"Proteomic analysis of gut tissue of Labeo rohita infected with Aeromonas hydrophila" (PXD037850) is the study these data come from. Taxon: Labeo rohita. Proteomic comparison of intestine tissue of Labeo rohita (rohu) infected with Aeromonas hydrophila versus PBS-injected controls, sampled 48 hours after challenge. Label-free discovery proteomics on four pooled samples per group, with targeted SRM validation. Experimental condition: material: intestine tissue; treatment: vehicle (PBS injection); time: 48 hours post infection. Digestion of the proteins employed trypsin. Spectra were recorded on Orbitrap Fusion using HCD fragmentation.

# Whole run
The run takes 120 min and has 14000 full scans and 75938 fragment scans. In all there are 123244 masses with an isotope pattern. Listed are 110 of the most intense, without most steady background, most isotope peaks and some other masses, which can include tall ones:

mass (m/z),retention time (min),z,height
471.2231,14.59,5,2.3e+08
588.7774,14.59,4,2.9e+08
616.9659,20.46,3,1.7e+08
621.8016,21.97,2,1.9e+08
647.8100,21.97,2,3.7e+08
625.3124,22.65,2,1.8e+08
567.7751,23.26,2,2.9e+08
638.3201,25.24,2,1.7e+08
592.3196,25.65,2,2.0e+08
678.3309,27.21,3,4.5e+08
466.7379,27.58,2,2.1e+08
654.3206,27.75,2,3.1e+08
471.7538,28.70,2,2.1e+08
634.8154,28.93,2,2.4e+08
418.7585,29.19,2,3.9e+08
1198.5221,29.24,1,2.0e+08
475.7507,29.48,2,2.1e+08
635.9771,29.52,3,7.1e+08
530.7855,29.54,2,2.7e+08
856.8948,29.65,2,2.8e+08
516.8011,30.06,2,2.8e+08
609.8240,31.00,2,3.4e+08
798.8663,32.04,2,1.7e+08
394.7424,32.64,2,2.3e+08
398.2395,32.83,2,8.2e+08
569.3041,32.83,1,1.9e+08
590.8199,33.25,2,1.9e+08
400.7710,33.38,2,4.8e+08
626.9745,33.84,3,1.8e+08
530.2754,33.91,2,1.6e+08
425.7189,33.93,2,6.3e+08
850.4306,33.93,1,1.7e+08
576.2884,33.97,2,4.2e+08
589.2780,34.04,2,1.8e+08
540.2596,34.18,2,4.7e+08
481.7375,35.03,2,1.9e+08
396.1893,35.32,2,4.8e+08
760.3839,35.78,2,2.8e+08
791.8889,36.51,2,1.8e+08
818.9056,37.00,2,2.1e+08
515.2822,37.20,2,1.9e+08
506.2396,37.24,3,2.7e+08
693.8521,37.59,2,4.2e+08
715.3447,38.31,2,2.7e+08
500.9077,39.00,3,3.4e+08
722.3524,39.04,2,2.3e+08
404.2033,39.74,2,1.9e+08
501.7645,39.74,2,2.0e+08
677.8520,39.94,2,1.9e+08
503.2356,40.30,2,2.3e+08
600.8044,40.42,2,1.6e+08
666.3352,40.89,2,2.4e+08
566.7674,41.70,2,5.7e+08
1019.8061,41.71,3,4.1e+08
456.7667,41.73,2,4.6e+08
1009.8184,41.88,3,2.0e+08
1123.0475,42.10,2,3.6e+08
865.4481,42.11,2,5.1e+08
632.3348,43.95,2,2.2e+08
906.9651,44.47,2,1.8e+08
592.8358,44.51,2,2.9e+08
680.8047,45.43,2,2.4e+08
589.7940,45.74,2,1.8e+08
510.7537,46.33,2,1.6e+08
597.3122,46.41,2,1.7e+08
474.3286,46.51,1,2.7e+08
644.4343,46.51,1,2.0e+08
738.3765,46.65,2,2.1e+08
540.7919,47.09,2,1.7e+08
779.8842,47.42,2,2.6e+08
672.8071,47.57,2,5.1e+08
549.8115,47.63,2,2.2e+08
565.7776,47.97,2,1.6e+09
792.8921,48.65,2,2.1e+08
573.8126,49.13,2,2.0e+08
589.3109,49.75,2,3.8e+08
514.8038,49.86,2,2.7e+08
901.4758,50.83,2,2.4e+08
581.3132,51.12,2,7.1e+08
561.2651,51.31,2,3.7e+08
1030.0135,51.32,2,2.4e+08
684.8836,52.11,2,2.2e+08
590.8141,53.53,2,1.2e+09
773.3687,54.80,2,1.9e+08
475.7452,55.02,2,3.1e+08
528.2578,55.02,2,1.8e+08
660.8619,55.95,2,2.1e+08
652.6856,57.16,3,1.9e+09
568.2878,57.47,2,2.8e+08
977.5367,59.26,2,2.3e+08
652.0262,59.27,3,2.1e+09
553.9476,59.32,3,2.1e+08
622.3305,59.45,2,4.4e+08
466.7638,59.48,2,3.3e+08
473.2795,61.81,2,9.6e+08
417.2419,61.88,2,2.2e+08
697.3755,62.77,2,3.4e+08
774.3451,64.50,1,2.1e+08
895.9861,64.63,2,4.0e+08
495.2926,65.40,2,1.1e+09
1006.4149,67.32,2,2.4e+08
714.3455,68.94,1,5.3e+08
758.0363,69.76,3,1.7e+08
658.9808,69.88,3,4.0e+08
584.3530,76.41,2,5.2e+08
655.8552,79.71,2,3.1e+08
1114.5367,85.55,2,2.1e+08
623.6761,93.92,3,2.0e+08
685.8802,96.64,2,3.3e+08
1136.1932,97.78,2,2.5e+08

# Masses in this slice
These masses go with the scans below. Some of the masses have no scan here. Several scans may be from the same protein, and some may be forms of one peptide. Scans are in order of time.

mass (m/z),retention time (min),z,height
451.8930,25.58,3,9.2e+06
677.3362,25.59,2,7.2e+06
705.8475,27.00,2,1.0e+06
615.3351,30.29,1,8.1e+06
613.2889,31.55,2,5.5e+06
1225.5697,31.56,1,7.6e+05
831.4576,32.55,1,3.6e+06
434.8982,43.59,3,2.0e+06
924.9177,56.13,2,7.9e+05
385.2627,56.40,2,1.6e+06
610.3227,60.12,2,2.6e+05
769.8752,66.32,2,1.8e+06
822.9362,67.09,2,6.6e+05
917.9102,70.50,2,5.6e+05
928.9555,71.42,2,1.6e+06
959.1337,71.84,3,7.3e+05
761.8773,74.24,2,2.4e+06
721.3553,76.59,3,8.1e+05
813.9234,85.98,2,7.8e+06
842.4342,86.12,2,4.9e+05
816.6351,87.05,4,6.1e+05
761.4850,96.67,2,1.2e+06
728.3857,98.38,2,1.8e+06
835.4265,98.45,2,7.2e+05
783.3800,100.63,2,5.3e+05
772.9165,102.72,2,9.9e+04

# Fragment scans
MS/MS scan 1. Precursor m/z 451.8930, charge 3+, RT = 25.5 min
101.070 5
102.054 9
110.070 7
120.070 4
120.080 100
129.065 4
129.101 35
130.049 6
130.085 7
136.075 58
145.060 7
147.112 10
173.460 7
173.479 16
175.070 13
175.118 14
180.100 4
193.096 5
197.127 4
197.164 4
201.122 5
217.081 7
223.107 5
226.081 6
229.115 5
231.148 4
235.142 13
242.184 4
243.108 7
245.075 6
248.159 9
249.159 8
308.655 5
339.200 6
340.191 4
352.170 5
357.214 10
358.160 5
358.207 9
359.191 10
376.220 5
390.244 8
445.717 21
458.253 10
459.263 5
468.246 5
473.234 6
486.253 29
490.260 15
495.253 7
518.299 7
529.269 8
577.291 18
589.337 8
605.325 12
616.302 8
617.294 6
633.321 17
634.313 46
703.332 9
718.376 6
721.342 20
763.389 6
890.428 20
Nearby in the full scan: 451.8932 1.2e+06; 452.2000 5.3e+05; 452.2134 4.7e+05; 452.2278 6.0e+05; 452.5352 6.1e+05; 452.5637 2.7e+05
Proposed peptide: KLDEFSGSNQTK
Posterior probability: 0.99
Peak labels:
101.070 → imm(Q)
102.054 → imm(E)
120.080 → imm(F)
129.101 → y1-H2O
130.085 → y1-NH3
145.060 → internal SG
147.112 → y1
180.100 → y3-NH3++
201.122 → internal LD-CO
217.081 → internal DE-CO
229.115 → internal LD
242.184 → b2
243.108 → internal NQ
245.075 → internal DE
248.159 → y2
308.655 → b5-NH3++
339.200 → b3-H2O
352.170 → b6-NH3++
357.214 → b3
358.160 → internal LDE
358.207 → y3-H2O
359.191 → y3-NH3
376.220 → y3
468.246 → b4-H2O
473.234 → y4-NH3
486.253 → b4
490.260 → y4
577.291 → y5
605.325 → a5
616.302 → b5-NH3
617.294 → y6-NH3
633.321 → b5
634.313 → y6
703.332 → b6-NH3
721.342 → y7

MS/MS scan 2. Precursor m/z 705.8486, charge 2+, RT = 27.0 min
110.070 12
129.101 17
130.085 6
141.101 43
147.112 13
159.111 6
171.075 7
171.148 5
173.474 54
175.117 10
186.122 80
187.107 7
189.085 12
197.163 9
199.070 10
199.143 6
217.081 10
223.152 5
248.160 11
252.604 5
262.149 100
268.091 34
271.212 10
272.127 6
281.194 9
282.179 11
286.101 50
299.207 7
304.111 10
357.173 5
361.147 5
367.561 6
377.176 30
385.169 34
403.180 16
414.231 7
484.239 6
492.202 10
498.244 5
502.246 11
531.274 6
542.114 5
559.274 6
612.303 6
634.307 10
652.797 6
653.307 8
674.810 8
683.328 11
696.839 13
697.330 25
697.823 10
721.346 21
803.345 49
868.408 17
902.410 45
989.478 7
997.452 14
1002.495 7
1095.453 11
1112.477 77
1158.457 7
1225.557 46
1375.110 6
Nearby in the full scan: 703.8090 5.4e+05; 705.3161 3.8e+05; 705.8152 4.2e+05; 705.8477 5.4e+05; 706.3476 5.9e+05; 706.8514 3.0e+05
Relative to scan 1, the neutral mass is about 57.03 Da heavier. The peaks in common include that scan's y1, y2, y6 and y7. Moved by the same mass: that scan's b2 to 299.207, b3 to 414.231.
Proposed peptide: [Carbamidomethyl]-KLDEFSGSNQTK
Posterior probability: 0.75
Other candidates: K[Carbamidomethyl]LDEFSGSNQTK (confidence 0.10)
Peak labels (first sequence):
129.101 → y1-H2O
130.085 → y1-NH3
147.112 → y1
186.122 → b1
248.160 → y2
271.212 → a2
281.194 → b2-H2O
282.179 → b2-NH3
299.207 → b2
414.231 → b3
559.274 → y5-H2O
634.307 → y6
696.839 → p-H2O++
697.330 → p-NH3++
721.346 → y7
868.408 → y8
997.452 → y9
1095.453 → y10-NH3
1112.477 → y10
1225.557 → y11

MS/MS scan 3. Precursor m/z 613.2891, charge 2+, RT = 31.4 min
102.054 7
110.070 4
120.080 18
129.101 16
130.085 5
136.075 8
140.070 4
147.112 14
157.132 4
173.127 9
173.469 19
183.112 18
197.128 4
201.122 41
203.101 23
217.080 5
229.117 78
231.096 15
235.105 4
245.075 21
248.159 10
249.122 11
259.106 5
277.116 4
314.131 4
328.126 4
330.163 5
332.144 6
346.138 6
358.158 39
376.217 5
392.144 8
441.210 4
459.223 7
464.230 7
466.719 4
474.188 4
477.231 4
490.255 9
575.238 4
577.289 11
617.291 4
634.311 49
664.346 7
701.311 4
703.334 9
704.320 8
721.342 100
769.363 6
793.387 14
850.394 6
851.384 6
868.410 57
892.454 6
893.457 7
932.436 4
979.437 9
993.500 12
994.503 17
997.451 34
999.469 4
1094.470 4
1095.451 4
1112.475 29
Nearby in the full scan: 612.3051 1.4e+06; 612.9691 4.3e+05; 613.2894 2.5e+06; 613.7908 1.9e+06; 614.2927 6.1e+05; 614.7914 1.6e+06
Relative to scan 1, this peptide measures about 128.09 Da lighter. The peaks in common include that scan's y1, y2, y3, y4, y5, y6 and y7. Moved by the same mass: that scan's b3 to 229.117 (b2 here), b4 to 358.158 (b3 here).
Proposed peptide: LDEFSGSNQTK
Posterior probability: 0.99
Peak labels:
102.054 → imm(E)
120.080 → imm(F)
129.101 → y1-H2O
130.085 → y1-NH3
147.112 → y1
201.122 → a2
217.080 → internal DE-CO
229.117 → b2
235.105 → internal FS
245.075 → internal DE
248.159 → y2
249.122 → internal EF-CO
259.106 → internal EF-H2O
277.116 → internal EF
330.163 → a3
358.158 → b3
376.217 → y3
392.144 → internal DEF
490.255 → y4
577.289 → y5
634.311 → y6
703.334 → y7-H2O
704.320 → y7-NH3
721.342 → y7
850.394 → y8-H2O
851.384 → y8-NH3
868.410 → y8
979.437 → y9-H2O
997.451 → y9
1094.470 → y10-H2O
1095.451 → y10-NH3
1112.475 → y10

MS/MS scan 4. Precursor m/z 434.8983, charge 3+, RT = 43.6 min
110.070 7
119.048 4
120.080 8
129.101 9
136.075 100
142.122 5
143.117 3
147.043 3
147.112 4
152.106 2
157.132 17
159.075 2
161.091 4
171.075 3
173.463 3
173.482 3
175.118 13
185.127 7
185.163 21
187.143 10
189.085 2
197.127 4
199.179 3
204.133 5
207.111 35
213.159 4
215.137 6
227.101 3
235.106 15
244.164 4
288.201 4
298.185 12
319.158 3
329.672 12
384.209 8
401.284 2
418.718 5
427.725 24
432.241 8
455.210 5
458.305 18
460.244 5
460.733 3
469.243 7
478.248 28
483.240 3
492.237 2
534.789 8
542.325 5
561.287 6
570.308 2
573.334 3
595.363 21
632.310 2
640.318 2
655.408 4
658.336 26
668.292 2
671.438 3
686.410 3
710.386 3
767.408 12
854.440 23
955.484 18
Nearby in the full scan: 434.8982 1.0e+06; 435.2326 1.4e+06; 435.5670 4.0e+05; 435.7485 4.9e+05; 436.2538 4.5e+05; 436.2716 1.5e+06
Proposed peptide: YALTSGDHGIIR
Posterior probability: 0.99
Peak labels:
110.070 → imm(H)
136.075 → imm(Y)
157.132 → internal AL-CO
161.091 → internal TS-CO
171.075 → internal TS-H2O
175.118 → y1
185.127 → internal AL
187.143 → internal LT-CO
189.085 → internal TS
197.127 → internal LT-H2O
207.111 → a2
215.137 → internal LT
235.106 → b2
288.201 → y2
298.185 → y5++
384.209 → y7++
401.284 → y3
418.718 → y8-H2O++
427.725 → y8++
458.305 → y4
469.243 → y9-H2O++
478.248 → y9++
534.789 → y10++
570.308 → y11++
595.363 → y5
710.386 → y6
767.408 → y7
854.440 → y8
955.484 → y9

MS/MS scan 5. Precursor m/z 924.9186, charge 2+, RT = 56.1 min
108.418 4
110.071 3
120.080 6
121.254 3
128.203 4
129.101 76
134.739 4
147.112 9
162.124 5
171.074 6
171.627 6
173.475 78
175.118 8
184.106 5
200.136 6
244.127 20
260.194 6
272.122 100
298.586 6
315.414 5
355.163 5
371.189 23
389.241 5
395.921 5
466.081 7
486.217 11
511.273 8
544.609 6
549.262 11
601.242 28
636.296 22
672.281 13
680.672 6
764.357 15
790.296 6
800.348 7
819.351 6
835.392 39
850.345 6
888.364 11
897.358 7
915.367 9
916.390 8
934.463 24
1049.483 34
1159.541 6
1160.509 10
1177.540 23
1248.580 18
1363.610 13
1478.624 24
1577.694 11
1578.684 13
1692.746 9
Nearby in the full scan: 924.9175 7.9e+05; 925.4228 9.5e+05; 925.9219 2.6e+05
Proposed peptide: [Carbamidomethyl]-VDVDDAQDVAQSC[Carbamidomethyl]EIK
Posterior probability: 0.85
Peak labels:
129.101 → a1
147.112 → y1
244.127 → a2
260.194 → y2
272.122 → b2
371.189 → b3
389.241 → y3
486.217 → b4
549.262 → y4
601.242 → b5
636.296 → y5
672.281 → b6
764.357 → y6
800.348 → b7
835.392 → y7
897.358 → b8-H2O
915.367 → b8
916.390 → p-NH3++
934.463 → y8
1049.483 → y9
1159.541 → y10-H2O
1160.509 → y10-NH3
1177.540 → y10
1248.580 → y11
1363.610 → y12
1478.624 → y13
1577.694 → y14
1578.684 → y14 isotope
1692.746 → y15

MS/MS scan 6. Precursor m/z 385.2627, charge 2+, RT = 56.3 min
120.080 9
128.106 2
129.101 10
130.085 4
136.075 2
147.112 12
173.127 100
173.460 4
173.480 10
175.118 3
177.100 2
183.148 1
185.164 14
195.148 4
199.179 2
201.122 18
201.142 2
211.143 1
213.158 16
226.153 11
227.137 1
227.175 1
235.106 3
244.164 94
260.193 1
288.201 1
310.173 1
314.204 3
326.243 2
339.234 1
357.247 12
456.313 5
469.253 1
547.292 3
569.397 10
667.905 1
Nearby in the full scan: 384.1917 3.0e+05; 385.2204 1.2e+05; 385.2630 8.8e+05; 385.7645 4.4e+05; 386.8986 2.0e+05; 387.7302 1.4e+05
Proposed peptide: SLLVIPK
Posterior probability: 0.99
Peak labels:
129.101 → y1-H2O
130.085 → y1-NH3
147.112 → y1
173.127 → a2
183.148 → internal IP-CO
185.164 → internal LV-CO
199.179 → internal LL-CO
201.122 → b2
211.143 → internal IP
213.158 → internal LV
226.153 → y2-H2O
227.137 → y2-NH3
227.175 → internal LL
244.164 → y2
314.204 → b3
326.243 → internal LLV
339.234 → y3-H2O
357.247 → y3
456.313 → y4
569.397 → y5

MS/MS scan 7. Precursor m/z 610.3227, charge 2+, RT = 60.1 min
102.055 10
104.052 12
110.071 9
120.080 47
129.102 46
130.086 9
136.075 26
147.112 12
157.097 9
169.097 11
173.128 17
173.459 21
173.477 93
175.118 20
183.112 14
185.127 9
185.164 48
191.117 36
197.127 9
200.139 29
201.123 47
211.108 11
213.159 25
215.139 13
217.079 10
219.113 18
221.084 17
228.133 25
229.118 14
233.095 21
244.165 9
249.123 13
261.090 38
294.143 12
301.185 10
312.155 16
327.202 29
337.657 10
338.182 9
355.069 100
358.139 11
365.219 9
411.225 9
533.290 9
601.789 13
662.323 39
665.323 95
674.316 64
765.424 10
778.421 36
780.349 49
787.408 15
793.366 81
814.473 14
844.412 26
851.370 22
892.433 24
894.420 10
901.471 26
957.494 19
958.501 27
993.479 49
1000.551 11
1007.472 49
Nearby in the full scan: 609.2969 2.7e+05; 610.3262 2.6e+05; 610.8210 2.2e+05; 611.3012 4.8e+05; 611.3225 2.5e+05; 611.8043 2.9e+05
Proposed peptide: VLNIDPTEYR
Posterior probability: 0.75
Peak labels:
102.055 → imm(E)
136.075 → imm(Y)
175.118 → y1
185.164 → a2
213.159 → b2
327.202 → b3
338.182 → y2
665.323 → y5
780.349 → y6
1007.472 → y8

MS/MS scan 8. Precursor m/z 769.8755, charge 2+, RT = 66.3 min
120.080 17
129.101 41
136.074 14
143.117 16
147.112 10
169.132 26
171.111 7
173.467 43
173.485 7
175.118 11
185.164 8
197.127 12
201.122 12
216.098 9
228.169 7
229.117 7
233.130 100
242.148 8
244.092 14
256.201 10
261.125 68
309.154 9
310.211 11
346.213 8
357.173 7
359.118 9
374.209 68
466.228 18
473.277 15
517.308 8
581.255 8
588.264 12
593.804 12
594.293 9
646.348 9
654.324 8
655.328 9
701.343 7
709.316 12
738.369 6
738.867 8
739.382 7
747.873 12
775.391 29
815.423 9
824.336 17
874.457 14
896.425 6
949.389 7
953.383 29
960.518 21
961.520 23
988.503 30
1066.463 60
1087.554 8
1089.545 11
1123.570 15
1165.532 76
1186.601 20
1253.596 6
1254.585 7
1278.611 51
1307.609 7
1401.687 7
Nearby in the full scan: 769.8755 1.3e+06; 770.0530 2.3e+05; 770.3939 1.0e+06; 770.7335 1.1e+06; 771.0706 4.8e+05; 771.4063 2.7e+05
Proposed peptide: M[Oxidation]IIVIEDQDGFDK
Posterior probability: 0.99
Peak labels:
120.080 → imm(F)
129.101 → y1-H2O
147.112 → y1
197.127 → b2-CH4SO
216.098 → internal DQ-CO
233.130 → a2
244.092 → internal DQ
261.125 → b2
310.211 → b3-CH4SO
346.213 → a3
359.118 → internal DQD
374.209 → b3
466.228 → y4
473.277 → b4
581.255 → y5
709.316 → y6
824.336 → y7
953.383 → y8
1066.463 → y9
1165.532 → y10
1278.611 → y11
Likely co-fragmented peptide: VKPVFDEPPNPTNVEETLQR (3+, m/z 770.40): y1 175.118, b2 228.169, y4 517.308, y5 646.348, y6 775.391, b7 815.423, y7 874.457, y8 988.503, y9 1089.545, b10 1123.570, y10 1186.601

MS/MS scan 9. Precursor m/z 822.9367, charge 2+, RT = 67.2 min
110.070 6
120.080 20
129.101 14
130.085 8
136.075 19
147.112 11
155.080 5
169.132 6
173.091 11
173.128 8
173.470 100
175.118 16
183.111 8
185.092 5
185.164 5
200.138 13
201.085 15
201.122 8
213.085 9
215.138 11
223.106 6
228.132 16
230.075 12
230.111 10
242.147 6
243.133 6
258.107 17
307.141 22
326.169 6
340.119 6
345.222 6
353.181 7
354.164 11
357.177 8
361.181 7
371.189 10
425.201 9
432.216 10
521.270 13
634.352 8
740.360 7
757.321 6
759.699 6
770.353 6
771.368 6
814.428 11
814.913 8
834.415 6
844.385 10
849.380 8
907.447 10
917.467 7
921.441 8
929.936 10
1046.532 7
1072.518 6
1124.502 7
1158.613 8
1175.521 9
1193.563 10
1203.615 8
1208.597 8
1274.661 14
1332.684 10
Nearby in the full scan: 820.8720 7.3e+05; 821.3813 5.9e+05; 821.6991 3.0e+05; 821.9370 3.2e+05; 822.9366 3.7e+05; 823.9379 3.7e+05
Proposed peptide: QEIAEAQQLITIC[Carbamidomethyl]K
Posterior probability: 0.99
Peak labels:
129.101 → y1-H2O
130.085 → y1-NH3
147.112 → y1
230.111 → a2
258.107 → b2
307.141 → y2
353.181 → b3-H2O
354.164 → b3-NH3
371.189 → b3
425.201 → b4-NH3
521.270 → y4
634.352 → y5
770.353 → b7
814.428 → p-NH3++
1203.615 → y10
1208.597 → b11-NH3
1274.661 → y11

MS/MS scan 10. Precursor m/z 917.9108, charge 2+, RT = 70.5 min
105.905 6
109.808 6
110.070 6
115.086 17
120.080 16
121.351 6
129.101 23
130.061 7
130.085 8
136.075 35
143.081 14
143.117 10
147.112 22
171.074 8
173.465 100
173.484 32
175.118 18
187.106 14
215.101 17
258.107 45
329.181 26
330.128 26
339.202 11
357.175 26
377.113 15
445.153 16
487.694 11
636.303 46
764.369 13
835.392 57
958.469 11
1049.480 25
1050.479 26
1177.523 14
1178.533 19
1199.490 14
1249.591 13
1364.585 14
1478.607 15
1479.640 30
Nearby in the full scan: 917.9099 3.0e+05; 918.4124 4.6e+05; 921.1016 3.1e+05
Compared with scan 5, the neutral mass is about 14.02 Da lighter. Recurring here: scan 5's y1, y5, y7 and y9. Shifted by that mass: that scan's b2 to 258.107, b3 to 357.175.
Proposed peptide: [Carbamyl]-VDVDDAQDVAQSC[Carbamidomethyl]EIK
Posterior probability: 0.85
Peak labels:
115.086 → a1
129.101 → y1-H2O
130.085 → y1-NH3
143.081 → b1
147.112 → y1
258.107 → b2
329.181 → a3
330.128 → internal DVD
357.175 → b3
377.113 → internal SC[Carbamidomethyl]E
445.153 → internal DVDD
636.303 → y5
835.392 → y7
1049.480 → y9
1050.479 → y9 isotope

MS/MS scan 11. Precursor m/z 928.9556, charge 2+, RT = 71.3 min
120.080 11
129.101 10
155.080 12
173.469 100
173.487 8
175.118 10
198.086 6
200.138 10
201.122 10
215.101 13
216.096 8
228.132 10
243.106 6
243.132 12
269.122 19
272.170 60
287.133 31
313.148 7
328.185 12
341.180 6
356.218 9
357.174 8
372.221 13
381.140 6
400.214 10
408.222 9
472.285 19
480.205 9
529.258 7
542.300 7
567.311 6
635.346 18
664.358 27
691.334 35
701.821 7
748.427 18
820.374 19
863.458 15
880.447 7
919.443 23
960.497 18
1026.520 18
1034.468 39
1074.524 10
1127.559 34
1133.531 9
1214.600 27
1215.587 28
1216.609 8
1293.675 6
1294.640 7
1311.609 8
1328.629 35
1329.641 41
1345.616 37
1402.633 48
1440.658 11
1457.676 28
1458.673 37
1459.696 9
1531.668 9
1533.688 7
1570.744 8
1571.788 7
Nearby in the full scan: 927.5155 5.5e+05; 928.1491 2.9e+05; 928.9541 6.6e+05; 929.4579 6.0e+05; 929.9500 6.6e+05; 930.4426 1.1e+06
Proposed peptide: ATNLENSTYDLYSIPR
Posterior probability: 0.99
Peak labels:
155.080 → b2-H2O
175.118 → y1
269.122 → b3-H2O
272.170 → y2
287.133 → b3
357.174 → internal NLE
372.221 → a4
400.214 → b4
472.285 → y4
529.258 → b5
635.346 → y5
748.427 → y6
863.458 → y7
1026.520 → y8
1127.559 → y9
1214.600 → y10
1311.609 → y11-NH3
1328.629 → y11
1329.641 → y11 isotope
1440.658 → y12-NH3
1457.676 → y12
1458.673 → y12 isotope
1570.744 → y13

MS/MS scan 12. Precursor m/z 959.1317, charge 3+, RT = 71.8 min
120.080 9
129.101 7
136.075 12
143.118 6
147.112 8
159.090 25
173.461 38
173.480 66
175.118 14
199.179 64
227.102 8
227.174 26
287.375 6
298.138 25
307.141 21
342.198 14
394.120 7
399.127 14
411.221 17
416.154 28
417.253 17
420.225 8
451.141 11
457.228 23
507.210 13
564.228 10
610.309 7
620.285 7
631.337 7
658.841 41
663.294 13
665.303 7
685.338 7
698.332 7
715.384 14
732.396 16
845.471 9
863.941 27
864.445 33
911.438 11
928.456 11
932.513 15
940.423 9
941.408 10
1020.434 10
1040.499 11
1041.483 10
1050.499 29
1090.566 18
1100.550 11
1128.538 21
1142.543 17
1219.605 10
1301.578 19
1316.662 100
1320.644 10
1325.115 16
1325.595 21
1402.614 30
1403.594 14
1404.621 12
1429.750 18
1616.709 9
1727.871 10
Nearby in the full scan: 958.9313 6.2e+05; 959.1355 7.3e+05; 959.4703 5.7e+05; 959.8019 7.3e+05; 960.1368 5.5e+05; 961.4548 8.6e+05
Proposed peptide: LIDDYGVEDEPAELPEGTSLTVDNKR
Posterior probability: 0.99
Peak labels:
136.075 → imm(Y)
175.118 → y1
199.179 → a2
227.102 → internal EP
227.174 → b2
298.138 → internal EPA
342.198 → b3
394.120 → internal DDY
411.221 → internal PAEL
417.253 → y3
451.141 → internal DDYG
457.228 → b4
610.309 → y11++
620.285 → b5
631.337 → y5
658.841 → y12++
715.384 → y13++
732.396 → y6
845.471 → y7
863.941 → y16++
864.445 → y16++ isotope
928.456 → y17++
932.513 → y8
1020.434 → b9
1041.483 → y19-H2O++
1050.499 → y19++
1090.566 → y10
1128.538 → y21++
1219.605 → y11
1316.662 → y12
1325.115 → y24++
1429.750 → y13

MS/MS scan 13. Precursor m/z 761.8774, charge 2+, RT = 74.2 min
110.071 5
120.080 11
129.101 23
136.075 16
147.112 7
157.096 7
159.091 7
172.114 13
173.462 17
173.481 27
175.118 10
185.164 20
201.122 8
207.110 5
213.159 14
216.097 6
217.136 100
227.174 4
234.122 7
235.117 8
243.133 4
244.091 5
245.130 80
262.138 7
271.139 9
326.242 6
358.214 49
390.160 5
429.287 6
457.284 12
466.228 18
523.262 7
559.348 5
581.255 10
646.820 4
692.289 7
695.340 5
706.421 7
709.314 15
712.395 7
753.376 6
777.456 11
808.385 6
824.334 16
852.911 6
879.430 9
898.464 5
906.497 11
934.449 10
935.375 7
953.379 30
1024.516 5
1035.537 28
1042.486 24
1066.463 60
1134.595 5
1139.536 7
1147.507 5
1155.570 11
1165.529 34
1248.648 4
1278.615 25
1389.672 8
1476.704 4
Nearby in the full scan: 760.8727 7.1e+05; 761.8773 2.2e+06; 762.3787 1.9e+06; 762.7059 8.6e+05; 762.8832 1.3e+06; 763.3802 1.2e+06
Relative to scan 8, the neutral mass is about 16.00 Da lighter. Shared peaks include scan 8's y4, y5, y6, y7, y8, y9, y10 and y11. Moved by the same mass: scan 8's b2 to 245.130, b3 to 358.214, b4 to 457.284.
Proposed peptide: MIIVIEDQDGFDK
Posterior probability: 0.99
Peak labels:
120.080 → imm(F)
129.101 → y1-H2O
147.112 → y1
185.164 → internal IV-CO
213.159 → internal IV
216.097 → internal DQ-CO
217.136 → a2
227.174 → internal II
243.133 → internal IE
244.091 → internal DQ
245.130 → b2
262.138 → y2
326.242 → internal IIV
358.214 → b3
429.287 → a4
457.284 → b4
466.228 → y4
581.255 → y5
692.289 → y6-NH3
709.314 → y6
824.334 → y7
935.375 → y8-H2O
953.379 → y8
1066.463 → y9
1165.529 → y10
1278.615 → y11

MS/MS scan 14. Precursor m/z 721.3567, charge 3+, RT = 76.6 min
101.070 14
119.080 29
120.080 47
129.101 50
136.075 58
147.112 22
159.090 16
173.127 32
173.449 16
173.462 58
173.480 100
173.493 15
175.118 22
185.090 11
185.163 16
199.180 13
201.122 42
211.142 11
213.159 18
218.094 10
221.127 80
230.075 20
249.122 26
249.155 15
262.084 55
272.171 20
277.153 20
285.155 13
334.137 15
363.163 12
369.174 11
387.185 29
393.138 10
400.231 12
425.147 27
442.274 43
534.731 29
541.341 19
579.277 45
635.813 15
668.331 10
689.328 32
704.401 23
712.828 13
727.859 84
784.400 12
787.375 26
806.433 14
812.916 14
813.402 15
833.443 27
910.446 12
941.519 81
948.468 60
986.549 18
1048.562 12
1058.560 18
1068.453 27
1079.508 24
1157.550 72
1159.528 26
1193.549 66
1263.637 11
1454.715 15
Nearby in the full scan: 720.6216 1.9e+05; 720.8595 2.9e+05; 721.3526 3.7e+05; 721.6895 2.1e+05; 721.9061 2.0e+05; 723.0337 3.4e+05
Proposed peptide: TC[Carbamidomethyl]YLGLPSLPC[Carbamidomethyl]LHSYPQR
Posterior probability: 0.99
Peak labels:
101.070 → imm(Q)
136.075 → imm(Y)
175.118 → y1
262.084 → b2
400.231 → y3
425.147 → b3
579.277 → y9++
635.813 → y10++
727.859 → y12++
784.400 → y13++
787.375 → y6
812.916 → y14++
1157.550 → y9
1454.715 → y12

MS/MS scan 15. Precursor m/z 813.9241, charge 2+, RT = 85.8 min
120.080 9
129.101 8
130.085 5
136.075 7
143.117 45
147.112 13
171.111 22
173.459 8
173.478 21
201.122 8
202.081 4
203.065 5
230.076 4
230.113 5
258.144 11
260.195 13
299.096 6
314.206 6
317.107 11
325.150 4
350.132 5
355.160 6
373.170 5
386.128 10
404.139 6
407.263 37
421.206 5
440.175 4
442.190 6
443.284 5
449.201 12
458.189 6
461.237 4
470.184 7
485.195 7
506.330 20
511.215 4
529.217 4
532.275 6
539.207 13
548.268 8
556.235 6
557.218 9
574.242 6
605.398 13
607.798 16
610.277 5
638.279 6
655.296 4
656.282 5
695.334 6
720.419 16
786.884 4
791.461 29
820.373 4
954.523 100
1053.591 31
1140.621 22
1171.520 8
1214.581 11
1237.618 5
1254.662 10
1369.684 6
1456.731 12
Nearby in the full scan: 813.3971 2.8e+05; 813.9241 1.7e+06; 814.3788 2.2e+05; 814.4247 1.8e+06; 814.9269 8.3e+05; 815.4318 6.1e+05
Proposed peptide: GLSDNSVYADVVFLK
Posterior probability: 0.99
Peak labels:
120.080 → imm(F)
129.101 → y1-H2O
130.085 → y1-NH3
136.075 → imm(Y)
143.117 → a2
147.112 → y1
171.111 → b2
201.122 → internal LS
202.081 → internal NS
203.065 → internal SD
230.076 → internal DN
258.144 → b3
260.195 → y2
299.096 → internal SDN-H2O
317.107 → internal SDN
350.132 → internal YAD
355.160 → b4-H2O
373.170 → b4
404.139 → internal SDNS
407.263 → y3
421.206 → internal SVYA
449.201 → internal VYAD
461.237 → internal DVVF
470.184 → b5-NH3
506.330 → y4
556.235 → b6-H2O
557.218 → b6-NH3
574.242 → b6
605.398 → y5
655.296 → b7-H2O
656.282 → b7-NH3
720.419 → y6
791.461 → y7
954.523 → y8
1053.591 → y9
1140.621 → y10
1254.662 → y11
1369.684 → y12
1456.731 → y13

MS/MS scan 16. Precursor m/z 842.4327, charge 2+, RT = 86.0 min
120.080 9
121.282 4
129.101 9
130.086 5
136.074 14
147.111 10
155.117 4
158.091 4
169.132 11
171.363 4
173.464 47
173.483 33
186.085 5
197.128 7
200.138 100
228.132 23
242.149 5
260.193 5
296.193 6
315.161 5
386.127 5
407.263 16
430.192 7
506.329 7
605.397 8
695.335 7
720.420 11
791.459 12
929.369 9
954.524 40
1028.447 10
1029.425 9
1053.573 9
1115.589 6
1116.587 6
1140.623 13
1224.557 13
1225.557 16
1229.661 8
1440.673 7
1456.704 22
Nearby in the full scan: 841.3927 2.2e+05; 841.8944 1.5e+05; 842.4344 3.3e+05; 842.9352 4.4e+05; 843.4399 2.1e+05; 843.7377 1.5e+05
Against scan 15, the neutral mass is about 57.02 Da heavier. Recurring here: scan 15's y4, y5, y6, y7, y8, y9, y10 and y13. Moved by the same mass: that scan's b2 to 228.132, b3 to 315.161, b4 to 430.192.
Proposed peptide: [Carbamidomethyl]-GLSDNSVYADVVFLK
Posterior probability: 0.70
Peak labels:
120.080 → imm(F)
129.101 → y1-H2O
130.086 → y1-NH3
136.074 → imm(Y)
147.111 → y1
200.138 → a2
228.132 → b2
260.193 → y2
315.161 → b3
407.263 → y3
430.192 → b4
506.329 → y4
605.397 → y5
720.420 → y6
791.459 → y7
954.524 → y8
1053.573 → y9
1140.623 → y10
1456.704 → y13

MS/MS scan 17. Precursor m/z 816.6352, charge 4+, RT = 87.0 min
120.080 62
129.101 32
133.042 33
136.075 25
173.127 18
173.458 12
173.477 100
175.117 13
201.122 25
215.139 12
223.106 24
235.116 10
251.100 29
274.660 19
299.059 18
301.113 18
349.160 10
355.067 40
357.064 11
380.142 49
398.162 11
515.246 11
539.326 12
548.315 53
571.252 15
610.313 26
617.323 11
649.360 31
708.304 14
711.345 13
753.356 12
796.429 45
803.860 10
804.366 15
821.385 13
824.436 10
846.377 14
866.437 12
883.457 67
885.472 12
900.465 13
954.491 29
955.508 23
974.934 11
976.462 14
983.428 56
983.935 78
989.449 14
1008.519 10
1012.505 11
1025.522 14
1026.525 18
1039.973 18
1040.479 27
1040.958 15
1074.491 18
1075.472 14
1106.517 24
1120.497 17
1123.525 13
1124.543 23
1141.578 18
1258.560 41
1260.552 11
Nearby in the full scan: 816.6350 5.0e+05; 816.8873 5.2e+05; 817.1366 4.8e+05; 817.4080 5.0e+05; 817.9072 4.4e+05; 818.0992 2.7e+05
Proposed peptide: SLTDAHQLNYDPHNPFDIC[Carbamidomethyl]AASFTPLYR
Posterior probability: 0.99
Peak labels:
120.080 → imm(F)
133.042 → imm(C(cam))
136.075 → imm(Y)
173.127 → a2
175.117 → y1
201.122 → b2
274.660 → y4++
349.160 → internal PHN
548.315 → y4
649.360 → y5
708.304 → internal PHNPFD
753.356 → b7
796.429 → y6
803.860 → b14++
804.366 → b14++ isotope
866.437 → b8
883.457 → y7
954.491 → y8
983.428 → b17++
983.935 → b17++ isotope
1008.519 → y9-NH3
1025.522 → y9
1026.525 → y9 isotope
1039.973 → b18++
1040.479 → b18++ isotope
1258.560 → b11

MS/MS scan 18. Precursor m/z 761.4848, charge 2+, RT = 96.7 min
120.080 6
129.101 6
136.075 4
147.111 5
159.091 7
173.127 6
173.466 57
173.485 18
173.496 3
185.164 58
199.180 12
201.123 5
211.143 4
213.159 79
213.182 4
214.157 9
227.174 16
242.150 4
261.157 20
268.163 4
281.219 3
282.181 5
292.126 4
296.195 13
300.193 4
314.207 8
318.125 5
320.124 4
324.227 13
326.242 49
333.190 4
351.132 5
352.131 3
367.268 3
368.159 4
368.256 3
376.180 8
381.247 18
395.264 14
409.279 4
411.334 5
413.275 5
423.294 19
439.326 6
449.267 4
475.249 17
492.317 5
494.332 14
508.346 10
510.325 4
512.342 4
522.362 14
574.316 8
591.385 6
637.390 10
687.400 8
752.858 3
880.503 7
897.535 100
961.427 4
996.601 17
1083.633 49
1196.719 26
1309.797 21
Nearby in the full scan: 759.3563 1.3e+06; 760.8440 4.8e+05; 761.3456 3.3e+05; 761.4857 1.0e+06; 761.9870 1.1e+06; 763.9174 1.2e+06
Proposed peptide: VILLSVPLLVVDNK
Posterior probability: 0.99
Peak labels:
129.101 → y1-H2O
147.111 → y1
173.127 → internal LS-CO
185.164 → a2
199.180 → internal IL-CO
201.123 → internal LS
211.143 → internal PL
213.159 → b2
227.174 → internal IL
261.157 → y2
282.181 → internal LSV-H2O
296.195 → internal LLS-H2O
300.193 → internal LSV
314.207 → internal LLS
324.227 → internal PLL
326.242 → b3
376.180 → y3
411.334 → a4
413.275 → internal LLSV
423.294 → internal VPLL
439.326 → b4
449.267 → y8++
475.249 → y4
508.346 → b5-H2O
522.362 → internal PLLVV
574.316 → y5
637.390 → internal PLLVVD
687.400 → y6
880.503 → y8-NH3
897.535 → y8
996.601 → y9
1083.633 → y10
1196.719 → y11
1309.797 → y12

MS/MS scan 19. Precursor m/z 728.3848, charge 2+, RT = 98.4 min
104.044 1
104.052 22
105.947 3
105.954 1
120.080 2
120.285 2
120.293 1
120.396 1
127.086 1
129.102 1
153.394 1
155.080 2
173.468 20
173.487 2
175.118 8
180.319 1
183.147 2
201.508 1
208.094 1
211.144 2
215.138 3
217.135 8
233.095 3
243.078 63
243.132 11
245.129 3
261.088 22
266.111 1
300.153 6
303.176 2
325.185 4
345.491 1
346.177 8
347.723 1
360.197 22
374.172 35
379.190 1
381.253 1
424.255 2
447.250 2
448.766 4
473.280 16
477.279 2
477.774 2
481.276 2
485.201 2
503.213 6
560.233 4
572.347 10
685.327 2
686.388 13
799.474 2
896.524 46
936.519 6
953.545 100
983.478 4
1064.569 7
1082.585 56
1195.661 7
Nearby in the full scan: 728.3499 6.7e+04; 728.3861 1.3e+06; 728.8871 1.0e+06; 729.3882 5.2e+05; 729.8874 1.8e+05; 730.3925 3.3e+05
Proposed peptide: [Acetyl]-SMLEGPLNVLGQR
Posterior probability: 0.99
Peak labels:
104.052 → imm(M)
127.086 → internal GP-CO
155.080 → internal GP
175.118 → y1
183.147 → internal PL-CO
211.144 → internal PL
215.138 → internal LE-CO
217.135 → internal ML-CO
233.095 → a2
243.078 → b2-H2O
243.132 → internal LE
245.129 → internal ML
261.088 → b2
300.153 → internal LEG
303.176 → y2
325.185 → internal PLN
346.177 → a3
360.197 → y3
374.172 → b3
424.255 → internal PLNV
448.766 → y8++
473.280 → y4
477.279 → y9++
485.201 → b4-H2O
503.213 → b4
560.233 → b5
572.347 → y5
686.388 → y6
799.474 → y7
896.524 → y8
936.519 → y9-NH3
953.545 → y9
983.478 → b9
1064.569 → y10-H2O
1082.585 → y10
1195.661 → y11

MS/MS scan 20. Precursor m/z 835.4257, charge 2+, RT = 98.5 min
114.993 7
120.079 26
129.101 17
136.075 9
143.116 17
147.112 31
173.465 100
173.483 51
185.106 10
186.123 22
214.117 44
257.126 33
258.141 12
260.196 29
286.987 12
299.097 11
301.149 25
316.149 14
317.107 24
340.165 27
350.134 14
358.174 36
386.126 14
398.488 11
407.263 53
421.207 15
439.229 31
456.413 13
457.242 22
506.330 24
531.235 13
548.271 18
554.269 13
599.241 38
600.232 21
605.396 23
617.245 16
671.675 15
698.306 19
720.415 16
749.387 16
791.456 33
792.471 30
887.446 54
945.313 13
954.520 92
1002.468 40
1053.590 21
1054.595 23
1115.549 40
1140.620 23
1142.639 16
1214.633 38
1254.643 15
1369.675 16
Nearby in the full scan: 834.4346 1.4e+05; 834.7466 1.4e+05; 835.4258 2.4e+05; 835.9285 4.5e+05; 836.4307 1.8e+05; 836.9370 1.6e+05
Against scan 15, this peptide measures about 43.00 Da heavier. The peaks in common include that scan's y4, y5, y6, y7, y8, y9, y10 and y12. Shifted by that mass: that scan's b2 to 214.117, b3 to 301.149, b6 to 617.245.
Proposed peptide: [Carbamyl]-GLSDNSVYADVVFLK
Posterior probability: 0.85
Peak labels:
120.079 → imm(F)
129.101 → y1-H2O
136.075 → imm(Y)
147.112 → y1
186.123 → a2
214.117 → b2
260.196 → y2
299.097 → internal SDN-H2O
301.149 → b3
316.149 → internal LSD
317.107 → internal SDN
350.134 → internal YAD
407.263 → y3
421.207 → internal SVYA
506.330 → y4
599.241 → b6-H2O
605.396 → y5
617.245 → b6
698.306 → b7-H2O
720.415 → y6
791.456 → y7
954.520 → y8
1053.590 → y9
1054.595 → y9 isotope
1140.620 → y10
1369.675 → y12

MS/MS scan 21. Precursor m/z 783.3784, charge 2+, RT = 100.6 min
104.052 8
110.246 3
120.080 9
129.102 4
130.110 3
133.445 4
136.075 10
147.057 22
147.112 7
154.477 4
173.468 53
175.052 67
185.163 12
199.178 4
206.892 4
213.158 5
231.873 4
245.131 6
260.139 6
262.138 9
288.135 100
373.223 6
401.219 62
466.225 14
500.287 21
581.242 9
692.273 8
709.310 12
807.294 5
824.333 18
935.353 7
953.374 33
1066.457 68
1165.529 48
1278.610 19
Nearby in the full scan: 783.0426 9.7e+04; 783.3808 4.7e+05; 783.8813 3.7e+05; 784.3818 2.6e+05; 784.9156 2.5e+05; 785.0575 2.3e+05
Compared with scan 13, this peptide measures about 43.00 Da heavier. Shared peaks include that scan's y2, y4, y6, y7, y8, y9, y10 and y11. Shifted by that mass: scan 13's b2 to 288.135, b3 to 401.219, b4 to 500.287.
Proposed peptide: [Carbamyl]-MIIVIEDQDGFDK
Posterior probability: 0.90
Peak labels:
104.052 → imm(M)
120.080 → imm(F)
129.102 → y1-H2O
147.057 → a1
147.112 → y1
175.052 → b1
185.163 → internal IV-CO
213.158 → internal IV
260.139 → a2
262.138 → y2
288.135 → b2
373.223 → a3
401.219 → b3
466.225 → y4
500.287 → b4
709.310 → y6
824.333 → y7
953.374 → y8
1066.457 → y9
1165.529 → y10
1278.610 → y11

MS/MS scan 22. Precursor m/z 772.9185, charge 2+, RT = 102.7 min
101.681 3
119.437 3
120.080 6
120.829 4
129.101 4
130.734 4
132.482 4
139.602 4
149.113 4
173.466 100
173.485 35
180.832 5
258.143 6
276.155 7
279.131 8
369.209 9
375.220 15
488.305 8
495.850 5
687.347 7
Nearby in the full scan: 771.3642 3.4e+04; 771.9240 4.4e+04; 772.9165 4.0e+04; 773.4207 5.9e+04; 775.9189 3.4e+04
Proposed peptide: no reliable match

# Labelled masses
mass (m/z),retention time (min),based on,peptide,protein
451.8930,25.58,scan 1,KLDEFSGSNQTK,von Willebrand factor A domain-containing 7-like protein (A0A498LD80)
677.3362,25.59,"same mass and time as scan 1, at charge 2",KLDEFSGSNQTK,von Willebrand factor A domain-containing 7-like protein (A0A498LD80)
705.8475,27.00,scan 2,[Carbamidomethyl]-KLDEFSGSNQTK (site uncertain),von Willebrand factor A domain-containing 7-like protein (A0A498LD80)
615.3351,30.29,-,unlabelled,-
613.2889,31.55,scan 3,LDEFSGSNQTK,von Willebrand factor A domain-containing 7-like protein (A0A498LD80)
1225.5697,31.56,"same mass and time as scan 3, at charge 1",LDEFSGSNQTK,von Willebrand factor A domain-containing 7-like protein (A0A498LD80)
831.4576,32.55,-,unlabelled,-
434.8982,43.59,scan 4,YALTSGDHGIIR,Coatomer subunit alpha (A0A498LPI1)
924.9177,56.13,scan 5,[Carbamidomethyl]-VDVDDAQDVAQSC[Carbamidomethyl]EIK,von Willebrand factor A domain-containing 7-like protein (A0A498LD80)
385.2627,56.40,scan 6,SLLVIPK,T-complex protein 1 subunit alpha (A0ABQ8LHY2)
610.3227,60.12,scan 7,VLNIDPTEYR (uncertain),"Coatomer subunit alpha (A0A498LPI1), if the peptide is right"
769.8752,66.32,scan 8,M[Oxidation]IIVIEDQDGFDK,von Willebrand factor A domain-containing 7-like protein (A0A498LD80)
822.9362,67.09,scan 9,QEIAEAQQLITIC[Carbamidomethyl]K,Coatomer subunit alpha (A0A498LPI1)
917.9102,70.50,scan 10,[Carbamyl]-VDVDDAQDVAQSC[Carbamidomethyl]EIK,von Willebrand factor A domain-containing 7-like protein (A0A498LD80)
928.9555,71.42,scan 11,ATNLENSTYDLYSIPR,Coatomer subunit alpha (A0A498LPI1)
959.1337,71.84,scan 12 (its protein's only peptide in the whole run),LIDDYGVEDEPAELPEGTSLTVDNKR,Transcriptional activator protein Pur-alpha (A0ABQ8LKR1) (rests on one peptide)
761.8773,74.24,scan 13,MIIVIEDQDGFDK,von Willebrand factor A domain-containing 7-like protein (A0A498LD80)
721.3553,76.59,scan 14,TC[Carbamidomethyl]YLGLPSLPC[Carbamidomethyl]LHSYPQR,Coatomer subunit alpha (A0A498LPI1)
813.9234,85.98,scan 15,GLSDNSVYADVVFLK,von Willebrand factor A domain-containing 7-like protein (A0A498LD80)
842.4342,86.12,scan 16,[Carbamidomethyl]-GLSDNSVYADVVFLK (uncertain),"von Willebrand factor A domain-containing 7-like protein (A0A498LD80), if the peptide is right"
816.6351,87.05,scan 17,SLTDAHQLNYDPHNPFDIC[Carbamidomethyl]AASFTPLYR,Coatomer subunit alpha (A0A498LPI1)
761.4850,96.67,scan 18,VILLSVPLLVVDNK,Coatomer subunit alpha (A0A498LPI1)
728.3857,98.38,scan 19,[Acetyl]-SMLEGPLNVLGQR,T-complex protein 1 subunit alpha (A0ABQ8LHY2)
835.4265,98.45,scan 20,[Carbamyl]-GLSDNSVYADVVFLK,von Willebrand factor A domain-containing 7-like protein (A0A498LD80)
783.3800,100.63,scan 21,[Carbamyl]-MIIVIEDQDGFDK,von Willebrand factor A domain-containing 7-like protein (A0A498LD80)
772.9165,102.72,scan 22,unlabelled,-

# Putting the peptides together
- Scans 1, 2, 3, 5, 8, 10, 13, 15, 20 and 21: 5 peptides of von Willebrand factor A domain-containing 7-like protein (ROHU_035706, A0A498LD80). These scans cover residues 1-13, 44-74 and 87-98 of its 3857 residues. Scan 16 may belong here too.
- Scans 4, 9, 11, 14, 17 and 18: 6 peptides of Coatomer subunit alpha (ROHU_036037, A0A498LPI1). These scans cover residues 341-356, 509-520, 926-943, 989-1016 and 1109-1136 of its 1182 residues. Scan 7 may belong here too.
- Scans 6 and 19: 2 peptides of T-complex protein 1 subunit alpha (H4Q32_016116, A0ABQ8LHY2). These scans cover residues 2-14 and 450-456 of its 561 residues.